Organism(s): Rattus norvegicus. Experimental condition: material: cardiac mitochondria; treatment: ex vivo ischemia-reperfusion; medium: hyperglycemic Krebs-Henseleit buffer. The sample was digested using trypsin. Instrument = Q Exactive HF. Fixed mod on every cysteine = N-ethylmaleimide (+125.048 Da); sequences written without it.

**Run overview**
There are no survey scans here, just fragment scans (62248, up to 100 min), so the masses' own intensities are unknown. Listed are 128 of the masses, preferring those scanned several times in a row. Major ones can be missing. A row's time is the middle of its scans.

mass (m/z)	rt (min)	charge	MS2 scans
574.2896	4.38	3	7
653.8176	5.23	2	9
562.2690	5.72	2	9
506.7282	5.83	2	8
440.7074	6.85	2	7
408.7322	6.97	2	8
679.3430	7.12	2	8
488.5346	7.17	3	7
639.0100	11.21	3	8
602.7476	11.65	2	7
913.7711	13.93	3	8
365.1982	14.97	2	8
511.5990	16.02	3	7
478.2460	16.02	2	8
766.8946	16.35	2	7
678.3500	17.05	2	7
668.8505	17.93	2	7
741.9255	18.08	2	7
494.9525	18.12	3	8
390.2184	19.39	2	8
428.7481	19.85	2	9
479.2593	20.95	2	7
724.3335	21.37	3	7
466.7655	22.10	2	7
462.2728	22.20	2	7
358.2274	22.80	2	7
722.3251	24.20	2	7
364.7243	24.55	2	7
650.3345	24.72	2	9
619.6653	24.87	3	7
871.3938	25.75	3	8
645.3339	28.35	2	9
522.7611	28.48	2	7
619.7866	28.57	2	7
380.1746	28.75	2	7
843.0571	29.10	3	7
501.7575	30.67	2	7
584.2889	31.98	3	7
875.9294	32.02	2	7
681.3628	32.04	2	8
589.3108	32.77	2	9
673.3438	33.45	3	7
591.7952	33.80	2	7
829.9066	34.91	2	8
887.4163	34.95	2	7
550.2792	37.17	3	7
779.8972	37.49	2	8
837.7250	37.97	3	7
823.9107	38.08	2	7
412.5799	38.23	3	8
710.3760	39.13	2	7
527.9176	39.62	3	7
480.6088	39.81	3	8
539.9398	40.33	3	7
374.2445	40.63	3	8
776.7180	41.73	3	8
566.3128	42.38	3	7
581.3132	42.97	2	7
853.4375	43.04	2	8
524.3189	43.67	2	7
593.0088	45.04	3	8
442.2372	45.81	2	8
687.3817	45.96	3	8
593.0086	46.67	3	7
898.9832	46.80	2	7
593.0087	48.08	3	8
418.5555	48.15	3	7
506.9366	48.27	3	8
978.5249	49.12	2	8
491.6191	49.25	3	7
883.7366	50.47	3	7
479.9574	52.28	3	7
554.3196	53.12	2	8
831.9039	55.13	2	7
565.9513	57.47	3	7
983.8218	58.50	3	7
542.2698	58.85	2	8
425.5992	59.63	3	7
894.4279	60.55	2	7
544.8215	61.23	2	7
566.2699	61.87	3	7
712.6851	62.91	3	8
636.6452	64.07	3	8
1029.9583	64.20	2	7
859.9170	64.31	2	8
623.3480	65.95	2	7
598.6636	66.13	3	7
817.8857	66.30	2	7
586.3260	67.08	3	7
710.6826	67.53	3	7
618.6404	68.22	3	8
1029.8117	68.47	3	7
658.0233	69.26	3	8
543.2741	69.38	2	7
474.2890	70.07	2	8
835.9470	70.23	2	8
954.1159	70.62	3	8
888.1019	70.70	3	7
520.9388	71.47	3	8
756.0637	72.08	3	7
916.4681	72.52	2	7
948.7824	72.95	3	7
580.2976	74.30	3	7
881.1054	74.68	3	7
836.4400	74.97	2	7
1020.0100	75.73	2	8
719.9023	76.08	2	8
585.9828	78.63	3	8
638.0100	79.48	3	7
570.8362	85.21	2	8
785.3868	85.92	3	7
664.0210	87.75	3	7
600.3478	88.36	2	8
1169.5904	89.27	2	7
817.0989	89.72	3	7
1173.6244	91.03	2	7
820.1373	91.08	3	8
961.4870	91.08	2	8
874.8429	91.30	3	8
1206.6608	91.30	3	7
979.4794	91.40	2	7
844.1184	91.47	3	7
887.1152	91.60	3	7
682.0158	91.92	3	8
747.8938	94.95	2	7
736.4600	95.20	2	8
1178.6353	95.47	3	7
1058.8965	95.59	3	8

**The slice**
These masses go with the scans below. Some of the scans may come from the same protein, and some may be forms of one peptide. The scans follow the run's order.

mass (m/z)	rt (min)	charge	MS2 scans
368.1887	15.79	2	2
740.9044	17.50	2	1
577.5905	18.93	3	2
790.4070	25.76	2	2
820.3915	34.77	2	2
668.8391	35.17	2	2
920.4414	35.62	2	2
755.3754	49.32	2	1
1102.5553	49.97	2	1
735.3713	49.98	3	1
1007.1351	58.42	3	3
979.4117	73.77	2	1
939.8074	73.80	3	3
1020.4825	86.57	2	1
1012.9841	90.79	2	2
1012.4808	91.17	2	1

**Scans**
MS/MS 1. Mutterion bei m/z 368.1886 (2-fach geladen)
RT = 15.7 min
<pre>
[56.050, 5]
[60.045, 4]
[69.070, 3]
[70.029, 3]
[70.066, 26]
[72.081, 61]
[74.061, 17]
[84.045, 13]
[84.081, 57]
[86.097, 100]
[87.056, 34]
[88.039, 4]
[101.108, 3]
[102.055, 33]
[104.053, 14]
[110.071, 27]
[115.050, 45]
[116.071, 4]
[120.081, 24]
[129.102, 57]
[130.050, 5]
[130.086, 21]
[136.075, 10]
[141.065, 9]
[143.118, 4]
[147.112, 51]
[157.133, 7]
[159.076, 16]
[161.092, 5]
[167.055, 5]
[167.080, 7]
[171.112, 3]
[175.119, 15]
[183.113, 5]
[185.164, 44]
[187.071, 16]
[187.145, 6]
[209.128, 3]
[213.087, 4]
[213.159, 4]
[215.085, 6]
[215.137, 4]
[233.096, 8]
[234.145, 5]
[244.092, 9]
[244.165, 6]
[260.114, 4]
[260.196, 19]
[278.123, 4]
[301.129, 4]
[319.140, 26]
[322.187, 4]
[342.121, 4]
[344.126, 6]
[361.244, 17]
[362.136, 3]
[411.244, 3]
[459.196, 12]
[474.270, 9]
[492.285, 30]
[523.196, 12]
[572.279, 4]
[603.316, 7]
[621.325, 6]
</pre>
Leading candidate: GGEMTLK 0.95
Fragment ions:
- 74.061: imm T
- 84.045: imm E-H2O
- 84.081: imm K-NH3
- 86.097: imm L/I
- 87.056: a2
- 101.108: imm K
- 102.055: imm E
- 104.053: imm M
- 115.050: b2
- 129.102: y1-H2O
- 130.086: y1-NH3
- 147.112: y1
- 244.092: b3
- 260.196: y2
- 344.126: int EMT-H2O
- 361.244: y3
- 362.136: int EMT
- 474.270: y4-H2O
- 492.285: y4
- 603.316: y5-H2O
- 621.325: y5

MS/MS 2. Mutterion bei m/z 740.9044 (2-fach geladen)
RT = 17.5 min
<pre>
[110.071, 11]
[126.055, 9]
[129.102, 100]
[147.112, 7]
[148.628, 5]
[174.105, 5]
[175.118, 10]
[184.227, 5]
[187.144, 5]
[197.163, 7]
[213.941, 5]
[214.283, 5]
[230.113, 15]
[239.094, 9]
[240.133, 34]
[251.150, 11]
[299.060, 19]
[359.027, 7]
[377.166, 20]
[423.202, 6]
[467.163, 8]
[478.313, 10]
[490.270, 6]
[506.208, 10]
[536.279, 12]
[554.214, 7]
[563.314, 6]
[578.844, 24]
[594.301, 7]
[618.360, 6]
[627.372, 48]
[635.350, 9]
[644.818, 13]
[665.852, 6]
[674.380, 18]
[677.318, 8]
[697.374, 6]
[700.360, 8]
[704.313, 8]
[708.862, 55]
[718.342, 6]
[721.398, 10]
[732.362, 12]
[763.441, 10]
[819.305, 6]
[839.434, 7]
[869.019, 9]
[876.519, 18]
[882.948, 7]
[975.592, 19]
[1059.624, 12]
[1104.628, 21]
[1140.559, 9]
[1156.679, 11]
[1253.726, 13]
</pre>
Leading candidate: KVLHGEVIVEKDD 0.99
Fragment ions:
- 110.071: imm H
- 377.166: y3
- 478.313: b4
- 506.208: y4
- 674.380: b12^2
- 700.360: y6-H2O
- 763.441: b7
- 876.519: b8
- 975.592: b9
- 1104.628: b10
- 1140.559: y10

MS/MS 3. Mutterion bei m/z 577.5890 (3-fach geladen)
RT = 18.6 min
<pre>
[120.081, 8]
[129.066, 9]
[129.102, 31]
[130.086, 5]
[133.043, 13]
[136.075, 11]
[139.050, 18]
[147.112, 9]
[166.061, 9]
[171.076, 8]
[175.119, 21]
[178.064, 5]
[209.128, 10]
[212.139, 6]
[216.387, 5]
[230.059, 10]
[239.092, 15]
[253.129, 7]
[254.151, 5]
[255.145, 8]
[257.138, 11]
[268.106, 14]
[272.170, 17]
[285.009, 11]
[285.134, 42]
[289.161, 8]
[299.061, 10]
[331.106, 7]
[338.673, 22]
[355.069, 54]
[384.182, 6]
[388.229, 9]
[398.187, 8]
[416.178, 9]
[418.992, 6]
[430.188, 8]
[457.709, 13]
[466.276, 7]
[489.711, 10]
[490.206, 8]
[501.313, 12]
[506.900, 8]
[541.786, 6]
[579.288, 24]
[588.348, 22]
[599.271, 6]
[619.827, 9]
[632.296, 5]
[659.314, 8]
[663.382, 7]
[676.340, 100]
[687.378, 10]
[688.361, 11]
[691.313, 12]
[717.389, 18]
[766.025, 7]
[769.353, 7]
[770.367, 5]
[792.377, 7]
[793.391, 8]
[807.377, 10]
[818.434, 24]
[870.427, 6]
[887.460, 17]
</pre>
Leading candidate: no peptide assigned

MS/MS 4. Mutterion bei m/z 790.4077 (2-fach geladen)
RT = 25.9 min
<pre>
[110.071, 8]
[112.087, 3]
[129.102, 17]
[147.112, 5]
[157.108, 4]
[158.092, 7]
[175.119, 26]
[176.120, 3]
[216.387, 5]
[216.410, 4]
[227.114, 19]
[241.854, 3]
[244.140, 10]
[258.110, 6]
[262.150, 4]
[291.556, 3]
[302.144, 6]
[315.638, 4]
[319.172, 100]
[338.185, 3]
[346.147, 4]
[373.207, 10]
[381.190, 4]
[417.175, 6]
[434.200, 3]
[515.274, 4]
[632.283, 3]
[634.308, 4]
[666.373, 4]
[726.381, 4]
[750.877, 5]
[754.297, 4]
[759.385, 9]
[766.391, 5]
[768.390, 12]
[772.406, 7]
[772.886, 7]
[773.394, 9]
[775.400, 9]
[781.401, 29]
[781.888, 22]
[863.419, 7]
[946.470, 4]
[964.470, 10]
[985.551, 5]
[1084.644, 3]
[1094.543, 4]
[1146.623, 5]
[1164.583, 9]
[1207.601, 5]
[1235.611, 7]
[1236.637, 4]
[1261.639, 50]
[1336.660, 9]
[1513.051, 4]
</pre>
Leading candidate: SRTASLTSAASIDGSR 0.99
Fragment ions:
- 112.087: imm R-NH3
- 157.108: y1-H2O
- 158.092: y1-NH3
- 175.119: y1
- 176.120: y1+i
- 227.114: b2-NH3
- 244.140: b2
- 262.150: y2
- 302.144: y3-NH3
- 319.172: y3
- 373.207: int TASL
- 417.175: y4-NH3
- 434.200: y4
- 634.308: y6
- 781.401: p-H2O^2
- 781.888: p-NH3^2
- 863.419: y9
- 946.470: y10-H2O
- 964.470: y10
- 1146.623: b12
- 1164.583: y12
- 1235.611: y13
- 1261.639: b13
- 1336.660: y14

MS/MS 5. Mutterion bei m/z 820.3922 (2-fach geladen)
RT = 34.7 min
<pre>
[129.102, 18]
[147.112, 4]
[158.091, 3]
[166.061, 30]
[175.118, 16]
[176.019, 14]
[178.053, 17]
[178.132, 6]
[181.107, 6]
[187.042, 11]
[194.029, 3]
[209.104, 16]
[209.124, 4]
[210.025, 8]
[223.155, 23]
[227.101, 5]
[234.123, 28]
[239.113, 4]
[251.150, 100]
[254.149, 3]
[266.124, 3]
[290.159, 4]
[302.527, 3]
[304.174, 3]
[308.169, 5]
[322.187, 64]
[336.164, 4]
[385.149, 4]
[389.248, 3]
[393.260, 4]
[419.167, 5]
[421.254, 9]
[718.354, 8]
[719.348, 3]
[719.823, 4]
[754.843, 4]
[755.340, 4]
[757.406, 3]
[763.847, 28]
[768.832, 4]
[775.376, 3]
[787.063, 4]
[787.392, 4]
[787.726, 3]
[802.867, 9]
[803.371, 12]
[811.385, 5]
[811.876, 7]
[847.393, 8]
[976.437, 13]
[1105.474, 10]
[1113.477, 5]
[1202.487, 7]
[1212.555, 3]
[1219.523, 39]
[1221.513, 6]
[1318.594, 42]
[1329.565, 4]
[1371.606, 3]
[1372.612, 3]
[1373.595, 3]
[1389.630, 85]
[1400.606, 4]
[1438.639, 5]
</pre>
Leading candidate: LHAVNEEECTTLR 0.99
Fragment ions:
- 158.091: y1-NH3
- 175.118: y1
- 181.107: int HA-CO
- 209.104: int HA
- 223.155: a2
- 251.150: b2
- 304.174: b3-H2O
- 308.169: int HAV
- 322.187: b3
- 389.248: y3
- 393.260: a4
- 421.254: b4
- 718.354: y5
- 754.843: y12-H2O^2
- 755.340: y12-NH3^2
- 763.847: y12^2
- 775.376: b7-H2O
- 811.385: p-H2O^2
- 811.876: p-NH3^2
- 847.393: y6
- 976.437: y7
- 1105.474: y8
- 1202.487: y9-NH3
- 1219.523: y9
- 1318.594: y10
- 1371.606: y11-H2O
- 1372.612: y11-NH3
- 1389.630: y11

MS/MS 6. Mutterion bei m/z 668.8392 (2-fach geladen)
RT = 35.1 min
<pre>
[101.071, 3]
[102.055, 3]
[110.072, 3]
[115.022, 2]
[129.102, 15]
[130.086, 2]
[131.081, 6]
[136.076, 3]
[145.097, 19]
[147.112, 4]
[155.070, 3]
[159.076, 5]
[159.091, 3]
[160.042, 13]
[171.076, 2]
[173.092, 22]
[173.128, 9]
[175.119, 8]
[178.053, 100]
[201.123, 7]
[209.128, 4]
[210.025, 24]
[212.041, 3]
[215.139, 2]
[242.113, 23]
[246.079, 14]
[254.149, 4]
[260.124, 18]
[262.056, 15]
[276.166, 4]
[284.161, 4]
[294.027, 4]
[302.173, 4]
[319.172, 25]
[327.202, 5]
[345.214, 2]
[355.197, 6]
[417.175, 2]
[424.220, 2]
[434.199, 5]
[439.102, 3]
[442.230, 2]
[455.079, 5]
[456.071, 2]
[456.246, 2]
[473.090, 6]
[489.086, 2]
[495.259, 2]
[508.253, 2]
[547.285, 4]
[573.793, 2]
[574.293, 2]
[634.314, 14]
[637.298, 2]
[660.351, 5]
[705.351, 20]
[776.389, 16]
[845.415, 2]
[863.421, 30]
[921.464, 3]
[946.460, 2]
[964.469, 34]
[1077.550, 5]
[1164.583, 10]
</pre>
Against scan 4, this peptide measures about 243.14 Da lighter. The peaks in common include scan 4's y1, y3, y4, y6, y9, y10 and y12.
Leading candidate: TASLTSAASIDGSR 0.99
Fragment ions:
- 131.081: int AS-CO
- 145.097: a2
- 159.076: int AS
- 173.092: b2
- 173.128: int SL-CO
- 175.119: y1
- 201.123: int SL
- 215.139: int LT
- 242.113: b3-H2O
- 260.124: b3
- 284.161: int SLT-H2O
- 302.173: int SLT
- 319.172: y3
- 355.197: b4-H2O
- 417.175: y4-NH3
- 434.199: y4
- 456.246: b5-H2O
- 547.285: y5
- 573.793: y12-H2O^2
- 574.293: y12-H2O^2+i
- 634.314: y6
- 705.351: y7
- 776.389: y8
- 845.415: y9-H2O
- 863.421: y9
- 946.460: y10-H2O
- 964.469: y10
- 1077.550: y11
- 1164.583: y12

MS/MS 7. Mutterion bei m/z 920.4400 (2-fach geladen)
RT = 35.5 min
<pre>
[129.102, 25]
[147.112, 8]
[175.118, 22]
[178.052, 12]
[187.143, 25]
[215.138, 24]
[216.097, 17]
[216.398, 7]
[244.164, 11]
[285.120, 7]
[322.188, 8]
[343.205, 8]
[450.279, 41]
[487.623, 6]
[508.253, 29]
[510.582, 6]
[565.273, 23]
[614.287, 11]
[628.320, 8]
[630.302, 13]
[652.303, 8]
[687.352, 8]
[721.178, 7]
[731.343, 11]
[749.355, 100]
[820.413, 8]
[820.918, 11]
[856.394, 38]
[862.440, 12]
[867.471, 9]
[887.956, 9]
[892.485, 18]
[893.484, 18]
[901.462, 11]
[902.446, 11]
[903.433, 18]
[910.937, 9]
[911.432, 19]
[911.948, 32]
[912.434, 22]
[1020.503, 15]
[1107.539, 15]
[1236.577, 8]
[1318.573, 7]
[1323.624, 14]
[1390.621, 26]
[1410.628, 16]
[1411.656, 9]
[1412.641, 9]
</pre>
Leading candidate: TLSQSSESGTLPSGPPGHT 0.99
Fragment ions:
- 187.143: a2
- 215.138: b2
- 216.097: int SQ
- 508.253: y5
- 565.273: y6
- 652.303: y7
- 731.343: y8-H2O
- 749.355: y8
- 862.440: y9
- 911.432: p-H2O^2
- 1020.503: y11
- 1107.539: y12
- 1236.577: y13
- 1323.624: y14
- 1410.628: y15
- 1411.656: b15-H2O
- 1412.641: b15-NH3

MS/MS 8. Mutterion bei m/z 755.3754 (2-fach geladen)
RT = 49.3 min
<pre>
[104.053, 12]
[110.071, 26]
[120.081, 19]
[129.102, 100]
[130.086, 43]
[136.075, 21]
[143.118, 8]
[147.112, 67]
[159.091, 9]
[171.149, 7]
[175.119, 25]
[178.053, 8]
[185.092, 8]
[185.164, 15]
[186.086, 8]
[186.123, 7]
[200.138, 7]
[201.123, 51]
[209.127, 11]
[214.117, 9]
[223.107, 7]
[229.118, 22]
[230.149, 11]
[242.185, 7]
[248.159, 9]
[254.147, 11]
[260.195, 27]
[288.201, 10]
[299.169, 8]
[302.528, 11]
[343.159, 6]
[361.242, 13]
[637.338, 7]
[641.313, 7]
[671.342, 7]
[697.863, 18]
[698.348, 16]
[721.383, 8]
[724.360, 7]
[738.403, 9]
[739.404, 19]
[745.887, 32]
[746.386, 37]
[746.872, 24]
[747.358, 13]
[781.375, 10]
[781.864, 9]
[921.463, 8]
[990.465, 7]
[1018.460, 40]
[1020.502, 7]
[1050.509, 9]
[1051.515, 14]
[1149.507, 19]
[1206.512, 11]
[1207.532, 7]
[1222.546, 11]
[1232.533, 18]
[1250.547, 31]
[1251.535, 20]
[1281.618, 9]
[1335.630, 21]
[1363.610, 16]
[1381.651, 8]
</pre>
Compared with scan 1, the neutral mass is about 774.37 Da heavier. Shared peaks include that scan's y1, y2 and y3. Shifted by that mass: scan 1's b3 to 1018.460 (b9 here).
Leading candidate: DLNFERGGEMTLK 0.99
Fragment ions:
- 104.053: imm M
- 120.081: imm F
- 129.102: y1-H2O
- 130.086: y1-NH3
- 147.112: y1
- 201.123: a2
- 229.118: b2
- 242.185: y2-H2O
- 260.195: y2
- 343.159: b3
- 361.242: y3
- 641.313: y11^2
- 697.863: y12^2
- 746.872: p-NH3^2
- 990.465: a9
- 1018.460: b9
- 1020.502: y9
- 1149.507: b10
- 1222.546: a11
- 1232.533: b11-H2O
- 1250.547: b11
- 1281.618: y11
- 1335.630: a12
- 1363.610: b12

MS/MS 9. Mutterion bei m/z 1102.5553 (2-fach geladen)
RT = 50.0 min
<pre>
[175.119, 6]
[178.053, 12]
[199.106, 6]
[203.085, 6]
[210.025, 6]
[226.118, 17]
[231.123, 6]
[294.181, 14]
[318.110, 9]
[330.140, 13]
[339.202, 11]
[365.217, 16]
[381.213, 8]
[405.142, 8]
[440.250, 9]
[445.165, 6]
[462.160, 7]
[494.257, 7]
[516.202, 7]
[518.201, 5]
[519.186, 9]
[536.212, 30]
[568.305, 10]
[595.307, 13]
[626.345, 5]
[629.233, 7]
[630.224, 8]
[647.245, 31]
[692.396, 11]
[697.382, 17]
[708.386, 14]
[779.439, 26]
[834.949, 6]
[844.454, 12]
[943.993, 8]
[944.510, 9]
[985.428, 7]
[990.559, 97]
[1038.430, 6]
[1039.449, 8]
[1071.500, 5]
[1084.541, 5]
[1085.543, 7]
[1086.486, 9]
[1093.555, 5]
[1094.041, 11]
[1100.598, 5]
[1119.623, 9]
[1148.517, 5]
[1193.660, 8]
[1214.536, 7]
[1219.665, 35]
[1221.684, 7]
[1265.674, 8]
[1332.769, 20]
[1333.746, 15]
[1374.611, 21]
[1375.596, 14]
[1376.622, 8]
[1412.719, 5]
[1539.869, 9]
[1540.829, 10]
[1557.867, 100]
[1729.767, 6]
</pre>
Leading candidate: MADSGGQPQLTQPGKLTEAFK 0.99
Fragment ions:
- 203.085: b2
- 226.118: int QP
- 294.181: y2
- 318.110: b3
- 330.140: int SGGQ
- 339.202: int PQL
- 365.217: y3
- 405.142: b4
- 440.250: int PQLT
- 462.160: b5
- 494.257: y4
- 519.186: b6
- 568.305: int PQLTQ
- 595.307: y5
- 626.345: int PGKLTE
- 629.233: b7-H2O
- 630.224: b7-NH3
- 647.245: b7
- 708.386: y6
- 779.439: y14^2
- 834.949: y15-NH3^2
- 943.993: y18^2
- 985.428: b10
- 990.559: y9
- 1086.486: b11
- 1093.555: p-H2O^2
- 1094.041: p-NH3^2
- 1100.598: y10-H2O
- 1214.536: b12
- 1219.665: y11
- 1332.769: y12
- 1539.869: y14-H2O
- 1540.829: y14-NH3
- 1557.867: y14

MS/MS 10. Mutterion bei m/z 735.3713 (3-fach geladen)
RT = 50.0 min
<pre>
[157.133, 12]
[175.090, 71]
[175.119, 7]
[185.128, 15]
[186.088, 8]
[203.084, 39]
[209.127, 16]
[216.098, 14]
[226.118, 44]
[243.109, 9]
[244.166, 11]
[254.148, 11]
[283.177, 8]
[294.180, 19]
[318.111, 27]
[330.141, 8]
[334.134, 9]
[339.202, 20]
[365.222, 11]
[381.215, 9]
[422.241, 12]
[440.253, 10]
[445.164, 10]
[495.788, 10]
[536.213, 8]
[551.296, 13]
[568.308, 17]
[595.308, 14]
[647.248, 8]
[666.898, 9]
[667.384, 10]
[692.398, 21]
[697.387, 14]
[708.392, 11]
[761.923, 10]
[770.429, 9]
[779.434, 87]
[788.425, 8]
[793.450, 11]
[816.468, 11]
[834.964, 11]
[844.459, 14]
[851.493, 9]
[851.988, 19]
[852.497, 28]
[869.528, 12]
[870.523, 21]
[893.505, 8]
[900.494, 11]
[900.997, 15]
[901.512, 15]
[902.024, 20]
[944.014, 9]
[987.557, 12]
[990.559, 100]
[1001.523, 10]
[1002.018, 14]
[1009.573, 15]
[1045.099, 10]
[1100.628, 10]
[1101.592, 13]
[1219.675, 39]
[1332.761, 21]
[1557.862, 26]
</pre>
The same neutral mass as scan 9, at another charge and at about the same time. Shared peaks include scan 9's y5, y6, y9, y11, y12, y14, y14^2 and y18^2.
Leading candidate: MADSGGQPQLTQPGKLTEAFK 0.99
Fragment ions:
- 175.090: a2
- 186.088: int GQ
- 203.084: b2
- 226.118: int QP
- 243.109: int GGQ
- 283.177: int PGK
- 294.180: y2
- 318.111: b3
- 330.141: int SGGQ
- 339.202: int PQL
- 365.222: y3
- 440.253: int PQLT
- 495.788: y9^2
- 551.296: y10-NH3^2
- 568.308: int PQLTQ
- 595.308: y5
- 647.248: b7
- 708.392: y6
- 770.429: y14-H2O^2
- 779.434: y14^2
- 834.964: y15-NH3^2
- 893.505: y8
- 900.494: y17^2
- 900.997: y17^2+i
- 944.014: y18^2
- 990.559: y9
- 1001.523: y19^2
- 1002.018: y19^2+i
- 1100.628: y10-H2O
- 1101.592: y10-NH3
- 1219.675: y11
- 1332.761: y12
- 1557.862: y14

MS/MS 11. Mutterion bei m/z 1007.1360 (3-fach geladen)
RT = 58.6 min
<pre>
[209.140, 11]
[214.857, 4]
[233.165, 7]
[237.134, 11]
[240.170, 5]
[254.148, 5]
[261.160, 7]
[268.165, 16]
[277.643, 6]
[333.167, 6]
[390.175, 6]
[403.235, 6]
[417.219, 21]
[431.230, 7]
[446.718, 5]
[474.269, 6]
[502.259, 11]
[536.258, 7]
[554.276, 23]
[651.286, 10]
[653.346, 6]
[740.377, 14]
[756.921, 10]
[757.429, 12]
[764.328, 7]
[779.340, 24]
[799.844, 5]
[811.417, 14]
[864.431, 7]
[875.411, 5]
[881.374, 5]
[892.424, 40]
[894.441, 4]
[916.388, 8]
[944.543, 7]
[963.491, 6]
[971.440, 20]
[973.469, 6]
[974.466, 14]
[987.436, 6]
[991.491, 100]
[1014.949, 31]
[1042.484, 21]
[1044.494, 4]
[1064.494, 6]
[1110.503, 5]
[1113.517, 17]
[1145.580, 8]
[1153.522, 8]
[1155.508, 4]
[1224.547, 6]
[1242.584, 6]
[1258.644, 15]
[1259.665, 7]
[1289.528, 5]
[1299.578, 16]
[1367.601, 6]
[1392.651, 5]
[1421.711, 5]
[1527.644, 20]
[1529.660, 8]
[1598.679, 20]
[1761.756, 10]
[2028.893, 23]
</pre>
Leading candidate: no peptide assigned

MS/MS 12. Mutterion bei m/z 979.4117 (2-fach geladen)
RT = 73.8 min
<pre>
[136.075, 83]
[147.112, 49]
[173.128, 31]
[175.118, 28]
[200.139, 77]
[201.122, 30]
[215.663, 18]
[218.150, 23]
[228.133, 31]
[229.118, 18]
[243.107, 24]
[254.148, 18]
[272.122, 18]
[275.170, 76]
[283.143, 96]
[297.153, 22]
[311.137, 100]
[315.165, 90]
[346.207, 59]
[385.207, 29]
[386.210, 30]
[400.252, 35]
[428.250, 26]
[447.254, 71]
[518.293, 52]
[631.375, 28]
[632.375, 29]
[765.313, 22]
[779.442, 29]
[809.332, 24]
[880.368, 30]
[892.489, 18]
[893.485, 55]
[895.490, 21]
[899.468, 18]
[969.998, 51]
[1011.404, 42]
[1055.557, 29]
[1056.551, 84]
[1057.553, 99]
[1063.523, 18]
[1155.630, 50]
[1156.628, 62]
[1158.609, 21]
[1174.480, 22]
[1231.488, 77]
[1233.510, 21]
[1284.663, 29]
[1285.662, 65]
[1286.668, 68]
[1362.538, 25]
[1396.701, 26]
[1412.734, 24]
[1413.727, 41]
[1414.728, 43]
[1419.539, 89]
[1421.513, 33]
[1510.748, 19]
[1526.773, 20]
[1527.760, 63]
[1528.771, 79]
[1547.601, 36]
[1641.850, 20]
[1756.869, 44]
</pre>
Leading candidate: YFVQGMGYMASSCMTR selected as M+1 0.99
Fragment ions:
- 136.075: imm Y
- 175.118: y1
- 283.143: a2
- 311.137: b2
- 765.313: y13-H2O^2
- 809.332: y6
- 880.368: y7
- 1011.404: y8
- 1174.480: y9
- 1231.488: y10
- 1362.538: y11
- 1419.539: y12
- 1547.601: y13

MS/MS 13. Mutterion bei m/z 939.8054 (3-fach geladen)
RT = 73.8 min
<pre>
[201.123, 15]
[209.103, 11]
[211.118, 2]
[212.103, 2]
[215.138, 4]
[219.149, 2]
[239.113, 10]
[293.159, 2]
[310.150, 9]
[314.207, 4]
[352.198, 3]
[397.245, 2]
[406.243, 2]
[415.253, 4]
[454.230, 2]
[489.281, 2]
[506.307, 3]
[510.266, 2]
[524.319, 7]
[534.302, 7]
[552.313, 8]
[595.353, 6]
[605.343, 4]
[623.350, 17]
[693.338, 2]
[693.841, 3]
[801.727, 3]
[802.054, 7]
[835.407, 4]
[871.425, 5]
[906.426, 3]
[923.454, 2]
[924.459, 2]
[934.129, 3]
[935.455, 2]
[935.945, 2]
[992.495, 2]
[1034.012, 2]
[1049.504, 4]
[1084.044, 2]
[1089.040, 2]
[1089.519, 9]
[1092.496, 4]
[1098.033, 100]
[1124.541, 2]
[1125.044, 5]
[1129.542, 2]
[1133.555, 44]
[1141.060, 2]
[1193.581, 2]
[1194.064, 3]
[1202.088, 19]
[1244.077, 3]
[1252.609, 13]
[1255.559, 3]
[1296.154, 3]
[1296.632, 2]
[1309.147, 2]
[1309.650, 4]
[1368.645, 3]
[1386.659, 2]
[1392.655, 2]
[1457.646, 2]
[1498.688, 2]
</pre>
Leading candidate: SLITHAPNLENIELYWNSYNNRR 0.99
Fragment ions:
- 201.123: b2
- 209.103: int HA
- 211.118: int TH-CO
- 212.103: int PN
- 215.138: int IT
- 239.113: int TH
- 310.150: int THA
- 314.207: b3
- 352.198: int ITH
- 397.245: b4-H2O
- 415.253: b4
- 454.230: int PNLE
- 524.319: a5
- 534.302: b5-H2O
- 552.313: b5
- 595.353: a6
- 605.343: b6-H2O
- 623.350: b6
- 693.338: y10^2
- 693.841: y10^2+i
- 835.407: y20^3
- 871.425: y13^2
- 906.426: y7-NH3
- 923.454: y7
- 934.129: p-NH3^3
- 935.945: y14^2
- 992.495: y15^2
- 1049.504: y16^2
- 1089.040: y17-H2O^2
- 1089.519: y17-NH3^2
- 1092.496: y8-NH3
- 1098.033: y17^2
- 1124.541: y18-H2O^2
- 1125.044: y18-NH3^2
- 1133.555: y18^2
- 1193.581: y19-NH3^2
- 1202.088: y19^2
- 1252.609: y20^2
- 1255.559: y9-NH3
- 1309.147: y21^2
- 1309.650: y21^2+i
- 1368.645: y10-NH3

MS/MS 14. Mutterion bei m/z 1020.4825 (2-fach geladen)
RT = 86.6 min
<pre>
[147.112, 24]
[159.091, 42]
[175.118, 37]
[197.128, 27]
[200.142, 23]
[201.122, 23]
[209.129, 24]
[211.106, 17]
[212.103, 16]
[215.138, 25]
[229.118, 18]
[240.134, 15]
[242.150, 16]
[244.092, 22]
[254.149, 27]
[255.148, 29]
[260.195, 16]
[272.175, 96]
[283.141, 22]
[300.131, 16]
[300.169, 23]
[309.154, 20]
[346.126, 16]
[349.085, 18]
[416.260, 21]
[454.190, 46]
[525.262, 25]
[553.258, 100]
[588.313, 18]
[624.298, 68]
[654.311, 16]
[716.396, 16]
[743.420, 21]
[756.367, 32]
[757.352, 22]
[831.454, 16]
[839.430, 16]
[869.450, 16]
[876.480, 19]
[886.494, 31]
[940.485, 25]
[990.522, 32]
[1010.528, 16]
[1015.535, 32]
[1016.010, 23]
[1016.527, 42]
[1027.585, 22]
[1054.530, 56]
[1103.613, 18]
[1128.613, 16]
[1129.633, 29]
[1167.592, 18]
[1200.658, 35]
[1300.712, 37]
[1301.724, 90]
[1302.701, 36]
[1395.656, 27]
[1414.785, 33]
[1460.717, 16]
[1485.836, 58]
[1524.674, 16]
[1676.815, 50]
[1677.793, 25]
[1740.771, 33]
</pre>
Leading candidate: WLSEECINAIM(ox)SFVTR 0.90
Fragment ions:
- 159.091: imm W
- 175.118: y1
- 272.175: a2
- 300.169: b2
- 756.367: y6
- 869.450: y7
- 940.485: y8
- 1054.530: y9
- 1103.613: y10-CH4SO
- 1395.656: y11
- 1460.717: y12-CH4SO
- 1740.771: y14

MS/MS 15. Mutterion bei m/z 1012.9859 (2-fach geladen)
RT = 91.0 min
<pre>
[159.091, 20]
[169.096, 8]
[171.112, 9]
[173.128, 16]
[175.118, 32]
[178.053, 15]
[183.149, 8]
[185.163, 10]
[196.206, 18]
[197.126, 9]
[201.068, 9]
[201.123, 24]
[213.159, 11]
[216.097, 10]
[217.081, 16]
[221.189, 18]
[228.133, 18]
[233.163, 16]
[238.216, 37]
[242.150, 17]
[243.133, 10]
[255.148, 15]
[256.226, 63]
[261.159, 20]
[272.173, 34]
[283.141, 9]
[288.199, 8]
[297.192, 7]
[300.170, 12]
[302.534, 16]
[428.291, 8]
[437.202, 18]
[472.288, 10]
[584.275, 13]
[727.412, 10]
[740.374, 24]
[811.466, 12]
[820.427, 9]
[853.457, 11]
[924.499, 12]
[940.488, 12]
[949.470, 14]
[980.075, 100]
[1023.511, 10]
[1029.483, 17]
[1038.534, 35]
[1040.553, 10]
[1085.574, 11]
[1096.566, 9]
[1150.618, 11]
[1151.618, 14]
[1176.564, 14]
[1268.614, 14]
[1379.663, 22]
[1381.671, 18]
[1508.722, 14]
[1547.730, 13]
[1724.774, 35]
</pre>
Leading candidate: WLSEECINAIMSFVTR selected as M+1 0.99
Fragment ions:
- 159.091: imm W
- 175.118: y1
- 272.173: a2
- 300.170: b2
- 740.374: y6
- 853.457: y7
- 924.499: y8
- 1038.534: y9
- 1151.618: y10
- 1379.663: y11
- 1508.722: y12
- 1724.774: y14

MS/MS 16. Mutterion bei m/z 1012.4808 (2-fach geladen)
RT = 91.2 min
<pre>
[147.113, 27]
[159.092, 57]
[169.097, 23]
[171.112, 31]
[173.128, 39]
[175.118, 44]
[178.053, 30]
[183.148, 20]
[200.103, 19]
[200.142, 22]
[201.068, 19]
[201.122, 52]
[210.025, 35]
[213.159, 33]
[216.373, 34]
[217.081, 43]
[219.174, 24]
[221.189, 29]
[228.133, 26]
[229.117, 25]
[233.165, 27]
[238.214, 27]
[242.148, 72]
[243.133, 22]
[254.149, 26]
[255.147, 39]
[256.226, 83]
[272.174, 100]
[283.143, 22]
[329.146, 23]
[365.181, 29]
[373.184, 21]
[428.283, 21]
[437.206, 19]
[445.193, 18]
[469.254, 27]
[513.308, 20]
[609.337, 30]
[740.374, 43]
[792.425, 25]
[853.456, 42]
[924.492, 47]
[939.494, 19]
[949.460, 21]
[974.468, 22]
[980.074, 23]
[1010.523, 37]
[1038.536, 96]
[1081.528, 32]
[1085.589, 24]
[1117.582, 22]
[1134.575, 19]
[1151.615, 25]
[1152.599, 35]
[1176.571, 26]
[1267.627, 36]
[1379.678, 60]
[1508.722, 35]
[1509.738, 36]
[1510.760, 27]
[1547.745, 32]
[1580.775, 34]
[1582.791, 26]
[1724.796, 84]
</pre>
Relative to scan 14, this peptide measures about 16.00 Da lighter. The peaks in common include that scan's y1. Shifted by that mass: that scan's y6 to 740.374, y7 to 853.456, y8 to 924.492, y9 to 1038.536, y11 to 1379.678.
Leading candidate: WLSEECINAIMSFVTR 0.99
Fragment ions:
- 159.092: imm W
- 175.118: y1
- 272.174: a2
- 609.337: y5
- 740.374: y6
- 853.456: y7
- 924.492: y8
- 1038.536: y9
- 1151.615: y10
- 1379.678: y11
- 1508.722: y12
- 1509.738: y12+i
- 1724.796: y14

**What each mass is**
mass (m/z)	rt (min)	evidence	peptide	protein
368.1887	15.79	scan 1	GGEMTLK	Ndrg2
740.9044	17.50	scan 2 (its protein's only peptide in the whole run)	KVLHGEVIVEKDD	Hacd1 (rests on one peptide)
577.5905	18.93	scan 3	not assigned	-
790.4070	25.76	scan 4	SRTASLTSAASIDGSR	Ndrg2
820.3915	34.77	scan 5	LHAVNEEECTTLR	Eci2
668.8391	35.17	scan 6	TASLTSAASIDGSR	Ndrg2
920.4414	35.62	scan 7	TLSQSSESGTLPSGPPGHT	Ndrg2
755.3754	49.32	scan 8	DLNFERGGEMTLK	Ndrg2
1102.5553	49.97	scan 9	MADSGGQPQLTQPGKLTEAFK	Ndrg2
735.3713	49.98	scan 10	MADSGGQPQLTQPGKLTEAFK	Ndrg2
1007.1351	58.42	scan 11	not assigned	-
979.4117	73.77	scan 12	YFVQGMGYMASSCMTR selected as M+1	Ndrg2
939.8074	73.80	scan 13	SLITHAPNLENIELYWNSYNNRR	Ndrg2
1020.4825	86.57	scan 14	WLSEECINAIM(ox)SFVTR	Eci2
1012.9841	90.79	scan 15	WLSEECINAIMSFVTR selected as M+1	Eci2
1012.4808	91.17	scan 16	WLSEECINAIMSFVTR	Eci2

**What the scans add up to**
- Scans 1, 4, 6, 7, 8, 9, 10, 12 and 13: 8 peptides of Protein NDRG2 (Ndrg2, Q8VBU2). These scans cover residues 219-254, 288-324, 328-343 and 348-366 of its 371 residues.
- Scans 5, 14, 15 and 16: 2 peptides of Enoyl-CoA delta isomerase 2 (Eci2, Q5XIC0). These scans cover residues 357-369 and 372-387 of its 391 residues.